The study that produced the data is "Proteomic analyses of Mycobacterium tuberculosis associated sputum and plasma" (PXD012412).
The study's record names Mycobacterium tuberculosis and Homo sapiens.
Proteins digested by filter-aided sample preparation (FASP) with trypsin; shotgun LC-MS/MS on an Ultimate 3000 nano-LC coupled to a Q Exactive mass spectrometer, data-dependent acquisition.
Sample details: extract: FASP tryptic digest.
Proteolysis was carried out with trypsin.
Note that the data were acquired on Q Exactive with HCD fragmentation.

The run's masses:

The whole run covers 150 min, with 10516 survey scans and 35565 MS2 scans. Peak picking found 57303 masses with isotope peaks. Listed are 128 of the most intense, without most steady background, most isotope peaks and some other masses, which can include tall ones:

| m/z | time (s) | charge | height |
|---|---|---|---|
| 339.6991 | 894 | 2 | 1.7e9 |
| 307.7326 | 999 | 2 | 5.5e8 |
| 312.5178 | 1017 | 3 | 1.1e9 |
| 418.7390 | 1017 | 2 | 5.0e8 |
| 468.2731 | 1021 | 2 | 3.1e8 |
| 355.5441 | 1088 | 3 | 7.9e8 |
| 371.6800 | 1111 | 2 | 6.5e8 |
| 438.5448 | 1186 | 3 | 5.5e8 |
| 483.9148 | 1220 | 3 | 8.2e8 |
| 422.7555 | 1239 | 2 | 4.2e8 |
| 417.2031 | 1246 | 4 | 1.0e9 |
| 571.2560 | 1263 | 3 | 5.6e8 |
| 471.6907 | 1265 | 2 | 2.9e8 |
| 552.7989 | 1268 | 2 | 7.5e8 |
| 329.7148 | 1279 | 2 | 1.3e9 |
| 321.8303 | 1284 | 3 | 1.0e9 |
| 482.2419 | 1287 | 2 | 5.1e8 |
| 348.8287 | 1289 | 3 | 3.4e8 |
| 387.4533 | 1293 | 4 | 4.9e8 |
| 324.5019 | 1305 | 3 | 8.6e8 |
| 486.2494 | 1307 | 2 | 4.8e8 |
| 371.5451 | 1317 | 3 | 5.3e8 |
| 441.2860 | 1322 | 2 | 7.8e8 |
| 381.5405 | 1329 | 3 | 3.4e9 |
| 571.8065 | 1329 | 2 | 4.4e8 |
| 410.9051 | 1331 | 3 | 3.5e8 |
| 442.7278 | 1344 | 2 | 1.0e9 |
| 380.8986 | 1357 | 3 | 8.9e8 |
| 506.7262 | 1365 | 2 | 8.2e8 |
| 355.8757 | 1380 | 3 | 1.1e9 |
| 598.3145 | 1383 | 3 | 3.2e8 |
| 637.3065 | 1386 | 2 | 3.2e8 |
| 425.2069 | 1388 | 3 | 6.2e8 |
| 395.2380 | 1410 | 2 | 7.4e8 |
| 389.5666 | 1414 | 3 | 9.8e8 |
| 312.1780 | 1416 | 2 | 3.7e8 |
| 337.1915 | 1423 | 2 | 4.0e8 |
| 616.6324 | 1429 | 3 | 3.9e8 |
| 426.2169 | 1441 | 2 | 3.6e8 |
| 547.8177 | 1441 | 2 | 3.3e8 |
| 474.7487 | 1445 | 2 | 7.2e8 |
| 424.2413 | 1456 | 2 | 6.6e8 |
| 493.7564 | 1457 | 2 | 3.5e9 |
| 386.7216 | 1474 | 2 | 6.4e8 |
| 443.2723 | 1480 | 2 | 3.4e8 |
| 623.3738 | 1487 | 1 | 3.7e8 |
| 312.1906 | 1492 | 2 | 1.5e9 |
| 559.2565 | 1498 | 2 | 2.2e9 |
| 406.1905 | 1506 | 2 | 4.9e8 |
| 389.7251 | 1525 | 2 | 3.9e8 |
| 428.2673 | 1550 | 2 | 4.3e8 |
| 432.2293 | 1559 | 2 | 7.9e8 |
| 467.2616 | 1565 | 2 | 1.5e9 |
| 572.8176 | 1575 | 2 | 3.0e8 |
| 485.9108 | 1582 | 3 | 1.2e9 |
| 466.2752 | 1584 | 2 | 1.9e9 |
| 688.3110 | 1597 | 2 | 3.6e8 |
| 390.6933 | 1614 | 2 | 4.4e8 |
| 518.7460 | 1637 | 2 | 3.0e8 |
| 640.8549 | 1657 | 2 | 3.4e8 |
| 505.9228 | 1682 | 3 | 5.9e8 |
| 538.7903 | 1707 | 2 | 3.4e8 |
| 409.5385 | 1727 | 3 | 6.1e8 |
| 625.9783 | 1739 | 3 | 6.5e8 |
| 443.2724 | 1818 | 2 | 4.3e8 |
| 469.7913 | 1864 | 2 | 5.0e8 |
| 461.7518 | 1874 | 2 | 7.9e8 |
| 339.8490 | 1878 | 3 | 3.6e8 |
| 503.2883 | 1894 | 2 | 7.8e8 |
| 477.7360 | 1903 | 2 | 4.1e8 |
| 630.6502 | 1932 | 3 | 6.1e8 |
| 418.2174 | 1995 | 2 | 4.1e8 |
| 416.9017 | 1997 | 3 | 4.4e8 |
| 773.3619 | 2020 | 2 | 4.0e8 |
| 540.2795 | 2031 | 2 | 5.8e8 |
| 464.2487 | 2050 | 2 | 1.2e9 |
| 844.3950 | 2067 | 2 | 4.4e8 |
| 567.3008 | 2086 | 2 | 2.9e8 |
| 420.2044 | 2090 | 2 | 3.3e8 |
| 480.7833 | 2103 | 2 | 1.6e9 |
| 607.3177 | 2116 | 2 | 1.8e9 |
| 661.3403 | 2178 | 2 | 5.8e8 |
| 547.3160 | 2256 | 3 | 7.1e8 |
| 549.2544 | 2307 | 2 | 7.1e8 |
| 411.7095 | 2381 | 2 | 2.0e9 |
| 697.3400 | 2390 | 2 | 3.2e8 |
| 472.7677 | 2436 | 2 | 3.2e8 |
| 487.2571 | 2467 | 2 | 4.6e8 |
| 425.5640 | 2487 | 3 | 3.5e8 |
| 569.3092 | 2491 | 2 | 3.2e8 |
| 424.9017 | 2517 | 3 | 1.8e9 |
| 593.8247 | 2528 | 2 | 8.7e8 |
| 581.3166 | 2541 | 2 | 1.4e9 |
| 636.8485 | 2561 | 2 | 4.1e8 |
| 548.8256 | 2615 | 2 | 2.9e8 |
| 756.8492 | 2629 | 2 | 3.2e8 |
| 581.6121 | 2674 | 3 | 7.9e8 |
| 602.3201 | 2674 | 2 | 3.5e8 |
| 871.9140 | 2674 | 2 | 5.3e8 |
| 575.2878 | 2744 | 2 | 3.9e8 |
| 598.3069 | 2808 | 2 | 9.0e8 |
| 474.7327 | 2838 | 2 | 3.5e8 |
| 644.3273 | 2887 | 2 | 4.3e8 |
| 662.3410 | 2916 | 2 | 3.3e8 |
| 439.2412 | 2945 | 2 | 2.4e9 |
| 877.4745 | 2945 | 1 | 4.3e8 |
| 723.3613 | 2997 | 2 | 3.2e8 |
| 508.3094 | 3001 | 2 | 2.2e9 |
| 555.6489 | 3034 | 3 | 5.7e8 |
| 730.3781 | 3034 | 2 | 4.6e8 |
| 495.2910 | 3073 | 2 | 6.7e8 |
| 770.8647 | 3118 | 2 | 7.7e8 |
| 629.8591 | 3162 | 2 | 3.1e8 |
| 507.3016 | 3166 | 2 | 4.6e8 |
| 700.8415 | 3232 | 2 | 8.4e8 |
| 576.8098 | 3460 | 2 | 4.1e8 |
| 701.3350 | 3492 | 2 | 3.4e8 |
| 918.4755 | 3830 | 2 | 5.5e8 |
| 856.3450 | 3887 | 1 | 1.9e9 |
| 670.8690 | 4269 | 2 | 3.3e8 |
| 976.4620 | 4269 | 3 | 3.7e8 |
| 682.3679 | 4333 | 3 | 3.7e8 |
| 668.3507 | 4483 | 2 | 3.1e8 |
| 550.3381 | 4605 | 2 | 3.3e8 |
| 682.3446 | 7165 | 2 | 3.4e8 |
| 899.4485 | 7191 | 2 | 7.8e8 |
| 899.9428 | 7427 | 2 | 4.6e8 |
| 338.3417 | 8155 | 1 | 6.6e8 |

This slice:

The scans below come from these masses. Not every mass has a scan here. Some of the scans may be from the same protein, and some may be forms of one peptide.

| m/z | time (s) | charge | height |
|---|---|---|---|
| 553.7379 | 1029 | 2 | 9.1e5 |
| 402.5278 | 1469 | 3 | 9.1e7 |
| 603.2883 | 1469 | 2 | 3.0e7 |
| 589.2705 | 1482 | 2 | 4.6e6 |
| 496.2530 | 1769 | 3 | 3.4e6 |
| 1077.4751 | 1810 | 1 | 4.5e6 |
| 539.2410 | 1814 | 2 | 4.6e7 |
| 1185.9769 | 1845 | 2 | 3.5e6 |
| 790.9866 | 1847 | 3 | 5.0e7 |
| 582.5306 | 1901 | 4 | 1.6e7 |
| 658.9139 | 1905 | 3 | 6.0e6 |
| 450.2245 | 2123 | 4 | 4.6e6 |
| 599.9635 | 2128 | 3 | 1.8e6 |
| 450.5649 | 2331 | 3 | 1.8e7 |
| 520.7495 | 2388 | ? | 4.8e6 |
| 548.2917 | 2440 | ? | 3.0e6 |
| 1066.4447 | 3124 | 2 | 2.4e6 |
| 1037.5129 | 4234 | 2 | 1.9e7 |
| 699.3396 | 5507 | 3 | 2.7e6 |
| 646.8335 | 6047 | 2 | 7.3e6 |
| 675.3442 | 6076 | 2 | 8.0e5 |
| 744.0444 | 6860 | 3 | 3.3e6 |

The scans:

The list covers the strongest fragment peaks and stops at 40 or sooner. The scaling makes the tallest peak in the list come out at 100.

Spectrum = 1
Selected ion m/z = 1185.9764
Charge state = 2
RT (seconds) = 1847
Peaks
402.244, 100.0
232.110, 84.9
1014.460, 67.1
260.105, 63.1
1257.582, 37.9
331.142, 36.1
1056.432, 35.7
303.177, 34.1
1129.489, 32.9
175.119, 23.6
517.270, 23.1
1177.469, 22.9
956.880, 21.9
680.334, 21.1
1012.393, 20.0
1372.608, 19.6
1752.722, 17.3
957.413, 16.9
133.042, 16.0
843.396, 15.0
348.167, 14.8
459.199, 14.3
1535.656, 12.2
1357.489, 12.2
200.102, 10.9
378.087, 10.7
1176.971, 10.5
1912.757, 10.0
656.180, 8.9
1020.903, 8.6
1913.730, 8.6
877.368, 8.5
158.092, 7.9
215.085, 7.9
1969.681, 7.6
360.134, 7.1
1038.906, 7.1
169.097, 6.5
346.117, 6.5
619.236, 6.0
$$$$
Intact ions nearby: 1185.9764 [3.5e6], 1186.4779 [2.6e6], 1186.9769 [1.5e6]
Peak assignments: 175.119 = y1; 303.177 = y3; 402.244 = y4; 517.270 = y5; 680.334 = y6; 843.396 = y7; 1014.460 = y9; 1129.489 = y10; 1257.582 = y11; 1372.608 = y12; 1535.656 = y13; 1752.722 = y15; 1912.757 = y16; 956.880 = y16^2+; 1020.903 = y17^2+; 1056.432 = y18^2+; 260.105 = b2; 331.142 = b3; 459.199 = b4; 619.236 = b5; 1357.489 = b11; 158.092 = y1-17; 1012.393 = y17-17^2+; 133.042 = a1; 232.110 = a2; 1176.971 = prec-18^2+; 1177.469 = prec-17^2+; 200.102 = int(AQ); 346.117 = int(QC[Carbamidomethyl]G); 360.134 = int(AQC[Carbamidomethyl]); 378.087 = int(C[Carbamidomethyl]GC[Carbamidomethyl])
Best match: C[Carbamidomethyl]VAQC[Carbamidomethyl]GC[Carbamidomethyl]YDKDGNYYDVGAR
Confidence in the match: 99%
Protein: Mucin-5B (MUC5B, Q9HC84)

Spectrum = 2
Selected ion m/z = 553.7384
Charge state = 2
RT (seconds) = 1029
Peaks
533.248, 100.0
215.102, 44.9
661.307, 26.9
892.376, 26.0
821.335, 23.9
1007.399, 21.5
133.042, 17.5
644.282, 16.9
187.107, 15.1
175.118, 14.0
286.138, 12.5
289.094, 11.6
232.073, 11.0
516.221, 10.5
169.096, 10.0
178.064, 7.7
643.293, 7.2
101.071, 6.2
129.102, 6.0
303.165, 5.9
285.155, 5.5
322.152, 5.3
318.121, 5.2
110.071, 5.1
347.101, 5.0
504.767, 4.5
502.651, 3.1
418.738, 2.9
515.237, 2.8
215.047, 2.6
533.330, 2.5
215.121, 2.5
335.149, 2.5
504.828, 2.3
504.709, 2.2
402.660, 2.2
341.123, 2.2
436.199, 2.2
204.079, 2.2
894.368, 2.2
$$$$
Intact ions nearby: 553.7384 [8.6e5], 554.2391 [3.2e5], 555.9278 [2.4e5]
Peak assignments: 175.118 = y1; 335.149 = y2; 436.199 = y3; 533.248 = y4; 661.307 = y5; 821.335 = y6; 892.376 = y7; 1007.399 = y8; 215.102 = b2; 286.138 = b3; 318.121 = y2-17; 515.237 = y4-18; 516.221 = y4-17; 643.293 = y5-18; 644.282 = y5-17; 322.152 = y5-18^2+; 402.660 = y6-17^2+; 187.107 = a2; 204.079 = int(AC[Carbamidomethyl]-28); 232.073 = int(AC[Carbamidomethyl]); 289.094 = int(C[Carbamidomethyl]Q); 347.101 = int(DAC[Carbamidomethyl]); 101.071 = imm. Q; 133.042 = imm. C(cam)
Best match: VDAC[Carbamidomethyl]QPTC[Carbamidomethyl]R
Confidence in the match: 99%
Protein: Mucin-5B (MUC5B, Q9HC84)

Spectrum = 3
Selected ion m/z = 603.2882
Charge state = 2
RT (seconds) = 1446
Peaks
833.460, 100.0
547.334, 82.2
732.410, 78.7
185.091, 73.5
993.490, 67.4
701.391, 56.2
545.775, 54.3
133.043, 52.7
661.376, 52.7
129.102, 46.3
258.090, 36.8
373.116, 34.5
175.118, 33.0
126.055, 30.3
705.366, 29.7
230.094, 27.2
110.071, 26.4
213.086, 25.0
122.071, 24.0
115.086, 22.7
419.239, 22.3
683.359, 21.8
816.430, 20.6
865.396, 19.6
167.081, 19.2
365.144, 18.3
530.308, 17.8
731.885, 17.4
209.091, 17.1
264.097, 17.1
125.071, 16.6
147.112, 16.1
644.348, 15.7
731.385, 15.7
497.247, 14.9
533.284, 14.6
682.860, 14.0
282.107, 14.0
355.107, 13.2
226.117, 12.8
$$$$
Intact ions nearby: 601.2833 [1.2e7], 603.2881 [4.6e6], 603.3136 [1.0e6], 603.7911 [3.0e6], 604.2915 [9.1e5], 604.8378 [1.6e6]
Peak assignments: 147.112 = y1; 547.334 = y4; 661.376 = y5; 732.410 = y6; 833.460 = y7; 993.490 = y8; 497.247 = y8^2+; 545.775 = y9^2+; 213.086 = b2; 373.116 = b3; 129.102 = y1-18; 530.308 = y4-17; 644.348 = y5-17; 816.430 = y7-17; 355.107 = b3-18; 185.091 = a2; 230.094 = int(PC[Carbamidomethyl]-28); 258.090 = int(PC[Carbamidomethyl]); 133.043 = imm. C(cam)
Best match: DPC[Carbamidomethyl]TANPFRK
Confidence in the match: 99%
Protein: Mucin-5B (MUC5B, Q9HC84) (or a close relative)

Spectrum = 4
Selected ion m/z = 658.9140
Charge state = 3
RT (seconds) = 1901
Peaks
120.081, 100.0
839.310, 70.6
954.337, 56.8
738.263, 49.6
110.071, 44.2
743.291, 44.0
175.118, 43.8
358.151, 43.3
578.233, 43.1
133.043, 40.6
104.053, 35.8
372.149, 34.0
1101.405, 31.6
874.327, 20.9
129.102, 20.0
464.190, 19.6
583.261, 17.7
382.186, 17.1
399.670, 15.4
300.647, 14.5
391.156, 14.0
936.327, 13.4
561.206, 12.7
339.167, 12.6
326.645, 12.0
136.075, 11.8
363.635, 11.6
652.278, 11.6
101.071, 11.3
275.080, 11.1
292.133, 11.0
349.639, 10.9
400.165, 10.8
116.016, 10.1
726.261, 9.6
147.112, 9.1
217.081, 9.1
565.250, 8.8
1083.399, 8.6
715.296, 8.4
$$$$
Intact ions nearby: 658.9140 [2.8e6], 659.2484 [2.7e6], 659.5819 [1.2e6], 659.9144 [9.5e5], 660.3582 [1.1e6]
Peak assignments: 175.118 = y1; 464.190 = y3; 578.233 = y4; 738.263 = y5; 839.310 = y6; 954.337 = y7; 1101.405 = y8; 382.186 = b3; 583.261 = b5; 292.133 = b5^2+; 743.291 = b6; 372.149 = b6^2+; 874.327 = b7; 561.206 = y4-17; 936.327 = y7-18; 1083.399 = y8-18; 565.250 = b5-18; 726.261 = b6-17; 363.635 = b6-17^2+; 715.296 = a6; 217.081 = int(DT); 275.080 = int(NC[Carbamidomethyl]); 104.053 = imm. M; 110.071 = imm. H; 120.081 = imm. F; 133.043 = imm. C(cam)
Best match: PFHSNC[Carbamidomethyl]MFDTC[Carbamidomethyl]NC[Carbamidomethyl]ER
Confidence in the match: 99%
Protein: Mucin-5B (MUC5B, Q9HC84)

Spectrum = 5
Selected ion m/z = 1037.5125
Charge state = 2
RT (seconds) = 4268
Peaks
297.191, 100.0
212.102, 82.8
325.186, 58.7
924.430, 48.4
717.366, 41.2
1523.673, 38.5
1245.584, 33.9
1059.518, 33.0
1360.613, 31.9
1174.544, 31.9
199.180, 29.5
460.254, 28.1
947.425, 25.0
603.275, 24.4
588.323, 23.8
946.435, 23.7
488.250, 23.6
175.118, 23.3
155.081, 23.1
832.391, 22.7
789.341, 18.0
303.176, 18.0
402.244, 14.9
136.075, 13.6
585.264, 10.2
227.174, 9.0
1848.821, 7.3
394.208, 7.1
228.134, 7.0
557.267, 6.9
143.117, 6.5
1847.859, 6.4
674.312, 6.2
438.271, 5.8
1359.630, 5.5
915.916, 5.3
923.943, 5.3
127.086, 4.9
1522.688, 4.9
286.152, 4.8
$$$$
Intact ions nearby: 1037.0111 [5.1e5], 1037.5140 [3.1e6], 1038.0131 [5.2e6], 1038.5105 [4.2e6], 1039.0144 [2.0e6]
Peak assignments: 175.118 = y1; 303.176 = y2; 402.244 = y3; 588.323 = y4; 717.366 = y5; 832.391 = y6; 946.435 = y7; 1059.518 = y8; 1174.544 = y9; 1245.584 = y10; 1360.613 = y11; 1523.673 = y12; 1847.859 = y16; 924.430 = y16^2+; 227.174 = b2; 438.271 = b5; 286.152 = y2-17; 915.916 = y16-17^2+; 199.180 = a2; 127.086 = int(PG-28); 155.081 = int(PG); 212.102 = int(PGG); 228.134 = int(LN); 325.186 = int(IPGG); 488.250 = int(PGGIY); 603.275 = int(PGGIYD); 136.075 = imm. Y
Best match: IIPGGIYDADLNDEWVQR
Confidence in the match: 99%
Protein: Cystatin-S (CST4, P01036)

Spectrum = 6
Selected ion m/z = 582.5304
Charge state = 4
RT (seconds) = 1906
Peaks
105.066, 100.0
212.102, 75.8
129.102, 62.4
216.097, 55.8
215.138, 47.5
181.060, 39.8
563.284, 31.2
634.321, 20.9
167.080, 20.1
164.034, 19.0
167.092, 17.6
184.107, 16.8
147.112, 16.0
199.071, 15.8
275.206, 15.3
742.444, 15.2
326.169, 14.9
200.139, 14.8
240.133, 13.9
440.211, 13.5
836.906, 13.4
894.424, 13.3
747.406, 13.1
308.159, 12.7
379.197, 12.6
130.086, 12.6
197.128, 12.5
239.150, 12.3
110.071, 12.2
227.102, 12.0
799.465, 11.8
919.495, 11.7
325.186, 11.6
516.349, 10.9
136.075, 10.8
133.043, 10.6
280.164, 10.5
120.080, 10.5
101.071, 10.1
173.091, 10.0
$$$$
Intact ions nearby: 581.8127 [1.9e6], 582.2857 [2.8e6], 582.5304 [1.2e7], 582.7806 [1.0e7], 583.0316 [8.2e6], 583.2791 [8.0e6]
Peak assignments: 147.112 = y1; 275.206 = y2; 516.349 = y4; 742.444 = y6; 836.906 = y13^2+; 894.424 = y14^2+; 216.097 = b2; 129.102 = y1-18; 130.086 = y1-17; 199.071 = b2-17; 325.186 = int(PNL); 440.211 = int(PNLD); 101.071 = imm. Q; 110.071 = imm. H; 120.080 = imm. F; 133.043 = imm. C(cam)
Best match: SQPNLDTC[Carbamidomethyl]AFH[Carbamidomethyl]EQPELQKK
Confidence in the match: 25%
Other candidates: SQPNLDTC[Carbamidomethyl]AFHE[Carbamidomethyl]QPELQKK (prob. 10%)
The peaks do not settle the modification site.
Protein: Cystatin-S (CST4, P01036) (or a close relative), if the peptide is right

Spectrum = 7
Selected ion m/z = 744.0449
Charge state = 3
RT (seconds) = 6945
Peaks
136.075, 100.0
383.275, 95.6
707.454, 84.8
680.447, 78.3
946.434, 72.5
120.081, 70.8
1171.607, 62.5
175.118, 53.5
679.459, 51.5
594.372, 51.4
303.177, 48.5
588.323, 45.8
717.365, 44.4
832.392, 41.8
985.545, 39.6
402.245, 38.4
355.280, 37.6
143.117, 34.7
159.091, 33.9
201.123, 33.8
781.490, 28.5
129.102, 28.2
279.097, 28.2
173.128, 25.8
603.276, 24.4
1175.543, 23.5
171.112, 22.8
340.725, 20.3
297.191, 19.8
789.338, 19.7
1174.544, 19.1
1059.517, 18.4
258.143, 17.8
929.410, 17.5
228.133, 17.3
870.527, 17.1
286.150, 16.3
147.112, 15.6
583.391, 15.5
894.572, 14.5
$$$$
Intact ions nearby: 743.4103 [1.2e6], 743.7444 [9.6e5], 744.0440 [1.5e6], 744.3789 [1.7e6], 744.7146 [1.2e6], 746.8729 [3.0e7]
Compared with scan 5, this peptide measures about 156.10 Da heavier. Recurring here: that scan's y2, y3, y4, y5, y6, y7, y8 and y9. Moved by the same mass: scan 5's b2 to 383.275 (b3 here), b5 to 594.372 (b6 here).
Peak assignments: 175.118 = y1; 303.177 = y2; 402.245 = y3; 588.323 = y4; 717.365 = y5; 832.392 = y6; 946.434 = y7; 1059.517 = y8; 1174.544 = y9; 383.275 = b3; 594.372 = b6; 707.454 = b7; 985.545 = b9; 1171.607 = b11; 286.150 = y2-17; 929.410 = y7-17; 355.280 = a3; 679.459 = a7; 143.117 = int(GI-28); 171.112 = int(GI); 228.133 = int(LN); 279.097 = int(YD); 603.276 = int(PGGIYD); 136.075 = imm. Y; 159.091 = imm. W; 1175.543 = y9 isotope
Best match: RIIPGGIYDADLNDEWVQR
Confidence in the match: 99%
Protein: Cystatin-S (CST4, P01036)

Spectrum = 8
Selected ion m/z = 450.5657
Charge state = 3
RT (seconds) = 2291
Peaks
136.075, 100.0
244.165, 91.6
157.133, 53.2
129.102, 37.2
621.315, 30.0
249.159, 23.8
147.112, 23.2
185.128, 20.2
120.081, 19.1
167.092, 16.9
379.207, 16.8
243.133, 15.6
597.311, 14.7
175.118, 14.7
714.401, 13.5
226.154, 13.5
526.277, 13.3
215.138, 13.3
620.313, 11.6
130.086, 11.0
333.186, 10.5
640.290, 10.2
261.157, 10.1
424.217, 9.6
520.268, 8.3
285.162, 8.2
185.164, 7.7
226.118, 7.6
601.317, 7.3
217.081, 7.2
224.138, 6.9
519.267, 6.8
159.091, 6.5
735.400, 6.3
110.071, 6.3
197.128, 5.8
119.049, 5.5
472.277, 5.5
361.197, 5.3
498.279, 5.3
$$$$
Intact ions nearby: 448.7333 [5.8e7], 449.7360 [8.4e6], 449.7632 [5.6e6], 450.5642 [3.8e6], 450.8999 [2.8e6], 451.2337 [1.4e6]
Peak assignments: 147.112 = y1; 261.157 = y2; 424.217 = y3; 640.290 = y5; 185.128 = b2; 379.207 = b3; 526.277 = b4; 597.311 = b5; 129.102 = y1-18; 130.086 = y1-17; 361.197 = b3-18; 157.133 = a2; 498.279 = a4; 217.081 = int(SE); 110.071 = imm. H; 120.081 = imm. F; 136.075 = imm. Y
Best match: ALH[Carbamidomethyl]FAISEYNK
Confidence in the match: 75%
Other candidates: [Carbamidomethyl]-ALHFAISEYNK (prob. 15%)
The peaks do not settle the modification site.
Protein: Cystatin-S (CST4, P01036) (or a close relative)

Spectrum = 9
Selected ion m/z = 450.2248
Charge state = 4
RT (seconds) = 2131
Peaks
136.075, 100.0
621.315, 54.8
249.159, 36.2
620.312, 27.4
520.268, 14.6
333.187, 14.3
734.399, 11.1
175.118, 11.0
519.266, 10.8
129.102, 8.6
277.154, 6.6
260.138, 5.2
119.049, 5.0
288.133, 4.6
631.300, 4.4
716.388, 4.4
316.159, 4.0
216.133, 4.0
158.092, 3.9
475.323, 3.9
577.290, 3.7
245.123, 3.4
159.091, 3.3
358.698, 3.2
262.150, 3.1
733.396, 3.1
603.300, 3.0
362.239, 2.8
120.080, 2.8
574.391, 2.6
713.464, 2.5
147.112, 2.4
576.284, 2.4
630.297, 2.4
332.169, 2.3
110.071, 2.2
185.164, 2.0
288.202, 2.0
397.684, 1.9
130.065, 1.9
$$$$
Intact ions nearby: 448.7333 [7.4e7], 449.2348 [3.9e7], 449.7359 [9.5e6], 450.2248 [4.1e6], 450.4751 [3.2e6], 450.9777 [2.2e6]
Peak assignments: 147.112 = y1; 362.239 = y3; 475.323 = y4; 574.391 = y5; 277.154 = b2; 129.102 = y1-18; 249.159 = a2; 216.133 = int(SK); 110.071 = imm. H; 136.075 = imm. Y
Best match: LYDLHGDC[Carbamidomethyl]SYVLSKK
Confidence in the match: 90%
Protein: Mucin-5B (MUC5B, Q9HC84)

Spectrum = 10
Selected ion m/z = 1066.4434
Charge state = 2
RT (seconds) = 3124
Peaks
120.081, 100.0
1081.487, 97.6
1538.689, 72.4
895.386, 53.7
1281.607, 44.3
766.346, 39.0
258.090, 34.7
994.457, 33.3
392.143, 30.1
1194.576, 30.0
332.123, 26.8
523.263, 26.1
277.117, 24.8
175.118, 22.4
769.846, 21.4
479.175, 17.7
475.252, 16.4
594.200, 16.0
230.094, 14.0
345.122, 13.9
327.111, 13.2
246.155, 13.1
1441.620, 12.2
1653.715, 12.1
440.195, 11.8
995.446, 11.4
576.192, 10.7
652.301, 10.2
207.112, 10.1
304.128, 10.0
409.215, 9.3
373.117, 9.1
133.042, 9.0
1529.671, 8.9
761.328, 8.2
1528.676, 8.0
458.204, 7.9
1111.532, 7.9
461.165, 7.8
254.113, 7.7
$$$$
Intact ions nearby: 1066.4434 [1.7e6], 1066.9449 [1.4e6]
Peak assignments: 175.118 = y1; 246.155 = y2; 409.215 = y3; 523.263 = y4; 652.301 = y5; 766.346 = y6; 895.386 = y7; 994.457 = y8; 1081.487 = y9; 1194.576 = y10; 1281.607 = y11; 1441.620 = y12; 1538.689 = y13; 769.846 = y13^2+; 1653.715 = y14; 479.175 = b4; 594.200 = b5; 761.328 = y13-17^2+; 332.123 = b3-18; 461.165 = b4-18; 576.192 = b5-18; 230.094 = int(PC[Carbamidomethyl]-28); 258.090 = int(PC[Carbamidomethyl]); 277.117 = int(FE); 327.111 = int(PC[Carbamidomethyl]S-18); 345.122 = int(PC[Carbamidomethyl]S); 373.117 = int(DPC[Carbamidomethyl]); 392.143 = int(FED); 458.204 = int(PC[Carbamidomethyl]SL); 120.081 = imm. F; 133.042 = imm. C(cam)
Best match: N[Deamidated]SFEDPC[Carbamidomethyl]SLSVENENYAR
Confidence in the match: 98%
Protein: Mucin-5B (MUC5B, Q9HC84)

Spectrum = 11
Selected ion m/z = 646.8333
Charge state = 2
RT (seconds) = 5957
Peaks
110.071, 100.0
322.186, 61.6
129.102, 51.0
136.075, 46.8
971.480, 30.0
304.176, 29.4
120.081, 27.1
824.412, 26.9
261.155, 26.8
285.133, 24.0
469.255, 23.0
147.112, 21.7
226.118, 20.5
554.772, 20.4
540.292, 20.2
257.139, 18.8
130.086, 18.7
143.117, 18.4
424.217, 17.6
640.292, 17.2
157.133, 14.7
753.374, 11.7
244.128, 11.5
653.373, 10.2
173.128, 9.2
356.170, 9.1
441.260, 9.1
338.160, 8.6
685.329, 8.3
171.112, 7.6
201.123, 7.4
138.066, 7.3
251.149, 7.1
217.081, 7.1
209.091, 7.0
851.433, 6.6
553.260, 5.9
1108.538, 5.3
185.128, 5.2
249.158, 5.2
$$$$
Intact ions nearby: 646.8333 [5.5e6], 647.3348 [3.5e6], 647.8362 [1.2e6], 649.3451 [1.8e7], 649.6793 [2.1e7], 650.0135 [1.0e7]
Peak assignments: 147.112 = y1; 261.155 = y2; 424.217 = y3; 553.260 = y4; 640.292 = y5; 753.374 = y6; 824.412 = y7; 971.480 = y8; 1108.538 = y9; 554.772 = y9^2+; 185.128 = b2; 322.186 = b3; 469.255 = b4; 540.292 = b5; 653.373 = b6; 129.102 = y1-18; 130.086 = y1-17; 244.128 = y2-17; 304.176 = b3-18; 851.433 = b8-18; 157.133 = a2; 441.260 = a4; 173.128 = int(IS-28); 201.123 = int(IS); 217.081 = int(SE); 251.149 = int(LH); 257.139 = int(HF-28); 285.133 = int(HF); 356.170 = int(HFA); 110.071 = imm. H; 120.081 = imm. F; 136.075 = imm. Y
Best match: ALHFAISEYNK
Confidence in the match: 99%
Protein: Cystatin-S (CST4, P01036) (or a close relative)

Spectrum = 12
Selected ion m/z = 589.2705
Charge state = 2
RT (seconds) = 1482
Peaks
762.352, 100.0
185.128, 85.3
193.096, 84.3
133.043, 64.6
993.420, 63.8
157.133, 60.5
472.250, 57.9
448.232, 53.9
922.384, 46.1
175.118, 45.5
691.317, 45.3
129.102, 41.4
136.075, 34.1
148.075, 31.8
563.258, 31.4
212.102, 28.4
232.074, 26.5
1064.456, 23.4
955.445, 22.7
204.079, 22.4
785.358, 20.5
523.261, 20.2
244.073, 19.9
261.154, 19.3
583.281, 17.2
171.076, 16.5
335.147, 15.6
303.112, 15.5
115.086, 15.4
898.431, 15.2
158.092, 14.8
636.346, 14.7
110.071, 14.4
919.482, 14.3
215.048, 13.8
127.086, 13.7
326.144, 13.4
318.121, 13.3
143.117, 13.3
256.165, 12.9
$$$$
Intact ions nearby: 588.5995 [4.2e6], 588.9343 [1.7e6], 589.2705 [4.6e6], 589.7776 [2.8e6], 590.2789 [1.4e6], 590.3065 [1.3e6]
Peak assignments: 175.118 = y1; 335.147 = y2; 448.232 = y3; 563.258 = y4; 691.317 = y5; 762.352 = y6; 922.384 = y7; 993.420 = y8; 1064.456 = y9; 185.128 = b2; 256.165 = b3; 158.092 = y1-17; 318.121 = y2-17; 157.133 = a2; 204.079 = int(AC[Carbamidomethyl]-28); 232.074 = int(AC[Carbamidomethyl]); 303.112 = int(AAC[Carbamidomethyl]); 133.043 = imm. C(cam)
Best match: LAAC[Carbamidomethyl]AQDLC[Carbamidomethyl]R
Confidence in the match: 90%
Protein: Mucin-5B (MUC5B, Q9HC84)

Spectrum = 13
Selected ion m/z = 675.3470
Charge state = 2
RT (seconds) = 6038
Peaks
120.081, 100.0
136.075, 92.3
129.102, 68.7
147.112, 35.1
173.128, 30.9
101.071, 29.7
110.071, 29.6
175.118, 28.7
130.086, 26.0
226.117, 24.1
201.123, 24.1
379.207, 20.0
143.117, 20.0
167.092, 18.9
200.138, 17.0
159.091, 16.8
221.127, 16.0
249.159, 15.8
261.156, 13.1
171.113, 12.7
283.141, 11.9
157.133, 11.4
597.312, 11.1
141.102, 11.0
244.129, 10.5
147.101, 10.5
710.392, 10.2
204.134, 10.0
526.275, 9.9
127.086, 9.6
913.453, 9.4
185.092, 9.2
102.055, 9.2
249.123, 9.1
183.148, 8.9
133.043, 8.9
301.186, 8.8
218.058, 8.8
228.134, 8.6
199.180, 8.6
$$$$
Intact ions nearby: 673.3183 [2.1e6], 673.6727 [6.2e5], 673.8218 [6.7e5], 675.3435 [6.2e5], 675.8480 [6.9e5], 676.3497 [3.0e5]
Relative to scan 11, this peptide measures about 57.03 Da heavier. Recurring here: that scan's y1 and y2. Shifted by that mass: that scan's b3 to 379.207, b4 to 526.275, b5 to 597.312, b6 to 710.392.
Peak assignments: 147.112 = y1; 261.156 = y2; 379.207 = b3; 526.275 = b4; 597.312 = b5; 710.392 = b6; 129.102 = y1-18; 130.086 = y1-17; 244.129 = y2-17; 157.133 = a2; 173.128 = int(IS-28); 201.123 = int(IS); 102.055 = imm. E; 110.071 = imm. H; 120.081 = imm. F; 136.075 = imm. Y
Best match: ALH[Carbamidomethyl]FAISEYNK
Confidence in the match: 55%
Other candidates: [Carbamidomethyl]-ALHFAISEYNK (prob. 15%)
The peaks do not settle the modification site.
Protein: Cystatin-S (CST4, P01036) (or a close relative), if the peptide is right

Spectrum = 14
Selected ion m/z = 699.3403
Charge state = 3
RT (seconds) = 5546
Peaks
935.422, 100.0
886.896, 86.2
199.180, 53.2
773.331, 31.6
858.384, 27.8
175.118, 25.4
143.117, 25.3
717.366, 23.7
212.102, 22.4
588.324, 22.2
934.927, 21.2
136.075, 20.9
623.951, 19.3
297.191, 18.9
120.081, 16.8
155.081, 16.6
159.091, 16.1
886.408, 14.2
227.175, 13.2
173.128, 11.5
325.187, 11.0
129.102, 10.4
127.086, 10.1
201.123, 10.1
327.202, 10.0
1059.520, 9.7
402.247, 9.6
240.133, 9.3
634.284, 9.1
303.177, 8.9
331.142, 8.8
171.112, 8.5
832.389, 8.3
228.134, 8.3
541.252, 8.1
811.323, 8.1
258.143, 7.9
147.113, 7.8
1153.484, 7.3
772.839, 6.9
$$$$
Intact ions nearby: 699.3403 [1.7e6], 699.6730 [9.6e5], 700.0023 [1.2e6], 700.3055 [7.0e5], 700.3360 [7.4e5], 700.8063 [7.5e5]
Against scan 5, this peptide measures about 21.99 Da heavier. The peaks in common include that scan's b2, y1, y2, y3, y4, y5, y6 and y8. Moved by the same mass, divided by the ion's charge: scan 5's y16^2+ to 935.422.
Peak assignments: 175.118 = y1; 303.177 = y2; 402.247 = y3; 588.324 = y4; 717.366 = y5; 832.389 = y6; 1059.520 = y8; 634.284 = y10^2+; 773.331 = y12^2+; 858.384 = y14^2+; 886.896 = y15^2+; 935.422 = y16^2+; 623.951 = y16^3+; 227.175 = b2; 199.180 = a2; 127.086 = int(PG-28); 143.117 = int(GI-28); 155.081 = int(PG); 171.112 = int(GI); 212.102 = int(PGG); 228.134 = int(LN); 325.187 = int(IPGG); 136.075 = imm. Y; 159.091 = imm. W
Best match: IIPGGIYDADLNDEWVQR and a sodium ion in place of a proton (+21.982 Da), position not fixed by the fragments
Confidence in the match: 90%
Protein: Cystatin-S (CST4, P01036)

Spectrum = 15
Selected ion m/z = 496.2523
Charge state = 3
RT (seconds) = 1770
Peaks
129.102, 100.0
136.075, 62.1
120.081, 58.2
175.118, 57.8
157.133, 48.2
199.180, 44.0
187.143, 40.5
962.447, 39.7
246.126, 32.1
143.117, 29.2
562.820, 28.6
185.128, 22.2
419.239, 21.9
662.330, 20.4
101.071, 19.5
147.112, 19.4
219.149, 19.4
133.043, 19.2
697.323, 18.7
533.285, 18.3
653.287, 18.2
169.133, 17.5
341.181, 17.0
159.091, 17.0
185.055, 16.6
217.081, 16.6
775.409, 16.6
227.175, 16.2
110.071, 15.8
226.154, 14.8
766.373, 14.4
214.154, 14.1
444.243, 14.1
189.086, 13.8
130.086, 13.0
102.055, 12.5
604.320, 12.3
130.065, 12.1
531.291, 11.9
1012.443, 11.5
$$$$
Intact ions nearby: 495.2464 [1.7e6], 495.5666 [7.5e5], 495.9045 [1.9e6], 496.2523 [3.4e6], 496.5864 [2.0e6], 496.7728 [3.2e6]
Peak assignments: 175.118 = y1; 419.239 = y3; 533.285 = y4; 604.320 = y5; 962.447 = y8; 185.128 = b2; 157.133 = a2; 341.181 = int(PKD); 120.081 = imm. F; 133.043 = imm. C(cam)
Best match: LAPKDPC[Carbamidomethyl]TANPFR
Confidence in the match: 99%
Protein: Mucin-5B (MUC5B, Q9HC84) (or a close relative)

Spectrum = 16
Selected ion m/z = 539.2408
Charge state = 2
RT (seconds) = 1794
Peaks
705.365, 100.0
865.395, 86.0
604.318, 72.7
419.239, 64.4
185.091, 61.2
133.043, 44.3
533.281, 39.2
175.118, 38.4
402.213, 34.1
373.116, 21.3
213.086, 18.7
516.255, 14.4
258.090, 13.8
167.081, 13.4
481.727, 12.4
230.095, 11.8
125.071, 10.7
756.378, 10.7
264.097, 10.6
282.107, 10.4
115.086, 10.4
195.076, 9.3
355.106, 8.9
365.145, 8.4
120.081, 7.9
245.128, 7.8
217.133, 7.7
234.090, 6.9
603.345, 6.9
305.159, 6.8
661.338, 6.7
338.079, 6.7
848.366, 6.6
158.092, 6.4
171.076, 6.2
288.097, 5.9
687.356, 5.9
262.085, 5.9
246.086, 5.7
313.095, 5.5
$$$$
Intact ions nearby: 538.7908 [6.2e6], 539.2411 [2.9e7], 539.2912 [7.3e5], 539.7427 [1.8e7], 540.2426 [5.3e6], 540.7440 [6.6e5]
Compared with scan 3, the neutral mass is about 128.09 Da lighter. The peaks in common include scan 3's b2 and b3. Moved by the same mass: that scan's y4 to 419.239 (y3 here), y5 to 533.281 (y4 here), y6 to 604.318 (y5 here), y7 to 705.365 (y6 here), y8 to 865.395 (y7 here).
Peak assignments: 175.118 = y1; 419.239 = y3; 533.281 = y4; 604.318 = y5; 705.365 = y6; 865.395 = y7; 481.727 = y8^2+; 213.086 = b2; 373.116 = b3; 158.092 = y1-17; 305.159 = y2-17; 402.213 = y3-17; 516.255 = y4-17; 687.356 = y6-18; 848.366 = y7-17; 195.076 = b2-18; 355.106 = b3-18; 185.091 = a2; 217.133 = int(PF-28); 230.095 = int(PC[Carbamidomethyl]-28); 234.090 = int(C[Carbamidomethyl]T-28); 245.128 = int(PF); 258.090 = int(PC[Carbamidomethyl]); 262.085 = int(C[Carbamidomethyl]T); 120.081 = imm. F; 133.043 = imm. C(cam)
Best match: DPC[Carbamidomethyl]TANPFR
Confidence in the match: 99%
Protein: Mucin-5B (MUC5B, Q9HC84) (or a close relative)

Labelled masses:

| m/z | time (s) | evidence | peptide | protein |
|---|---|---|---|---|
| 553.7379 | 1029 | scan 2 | VDAC[Carbamidomethyl]QPTC[Carbamidomethyl]R | MUC5B |
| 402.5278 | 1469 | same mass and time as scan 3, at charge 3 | DPC[Carbamidomethyl]TANPFRK | MUC5B (or a close relative) |
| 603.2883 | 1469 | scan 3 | DPC[Carbamidomethyl]TANPFRK | MUC5B (or a close relative) |
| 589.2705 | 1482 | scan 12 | LAAC[Carbamidomethyl]AQDLC[Carbamidomethyl]R | MUC5B |
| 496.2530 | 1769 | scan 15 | LAPKDPC[Carbamidomethyl]TANPFR | MUC5B (or a close relative) |
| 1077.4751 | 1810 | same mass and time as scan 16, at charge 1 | DPC[Carbamidomethyl]TANPFR | MUC5B (or a close relative) |
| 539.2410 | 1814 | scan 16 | DPC[Carbamidomethyl]TANPFR | MUC5B (or a close relative) |
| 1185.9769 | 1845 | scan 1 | C[Carbamidomethyl]VAQC[Carbamidomethyl]GC[Carbamidomethyl]YDKDGNYYDVGAR | MUC5B |
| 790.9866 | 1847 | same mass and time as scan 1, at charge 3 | C[Carbamidomethyl]VAQC[Carbamidomethyl]GC[Carbamidomethyl]YDKDGNYYDVGAR | MUC5B |
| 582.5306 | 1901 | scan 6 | SQPNLDTC[Carbamidomethyl]AFH[Carbamidomethyl]EQPELQKK (only a guess) | CST4 (or a close relative), if the peptide is right |
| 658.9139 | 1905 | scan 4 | PFHSNC[Carbamidomethyl]MFDTC[Carbamidomethyl]NC[Carbamidomethyl]ER | MUC5B |
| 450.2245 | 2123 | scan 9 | LYDLHGDC[Carbamidomethyl]SYVLSKK | MUC5B |
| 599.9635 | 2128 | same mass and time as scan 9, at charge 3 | LYDLHGDC[Carbamidomethyl]SYVLSKK | MUC5B |
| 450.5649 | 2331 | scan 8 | ALH[Carbamidomethyl]FAISEYNK (site uncertain) | CST4 (or a close relative) |
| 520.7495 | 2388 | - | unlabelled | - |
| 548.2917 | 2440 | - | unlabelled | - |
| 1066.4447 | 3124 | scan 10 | N[Deamidated]SFEDPC[Carbamidomethyl]SLSVENENYAR | MUC5B |
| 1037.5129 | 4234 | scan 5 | IIPGGIYDADLNDEWVQR | CST4 |
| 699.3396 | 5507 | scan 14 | IIPGGIYDADLNDEWVQR, carrying a sodium ion in place of a proton (+21.982 Da) at an undetermined site | CST4 |
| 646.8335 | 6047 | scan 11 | ALHFAISEYNK | CST4 (or a close relative) |
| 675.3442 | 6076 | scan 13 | ALH[Carbamidomethyl]FAISEYNK (uncertain) | CST4 (or a close relative), if the peptide is right |
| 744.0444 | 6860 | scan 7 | RIIPGGIYDADLNDEWVQR | CST4 |

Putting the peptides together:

- Scans 1, 2, 3, 4, 9, 10, 12, 15 and 16: 9 peptides of Mucin-5B (MUC5B, Q9HC84). These scans cover residues 284-293, 440-454, 602-619, 643-657, 705-713, 1065-1078 and 1214-1233 of its 5762 residues. 3 of the peptides could also come from a close relative.
- Scans 5, 7, 8, 11 and 14: 3 peptides of Cystatin-S (CST4, P01036). These scans cover residues 28-57 of its 141 residues. 1 of the peptides could also come from a close relative. Scans 6 and 13 may belong here too.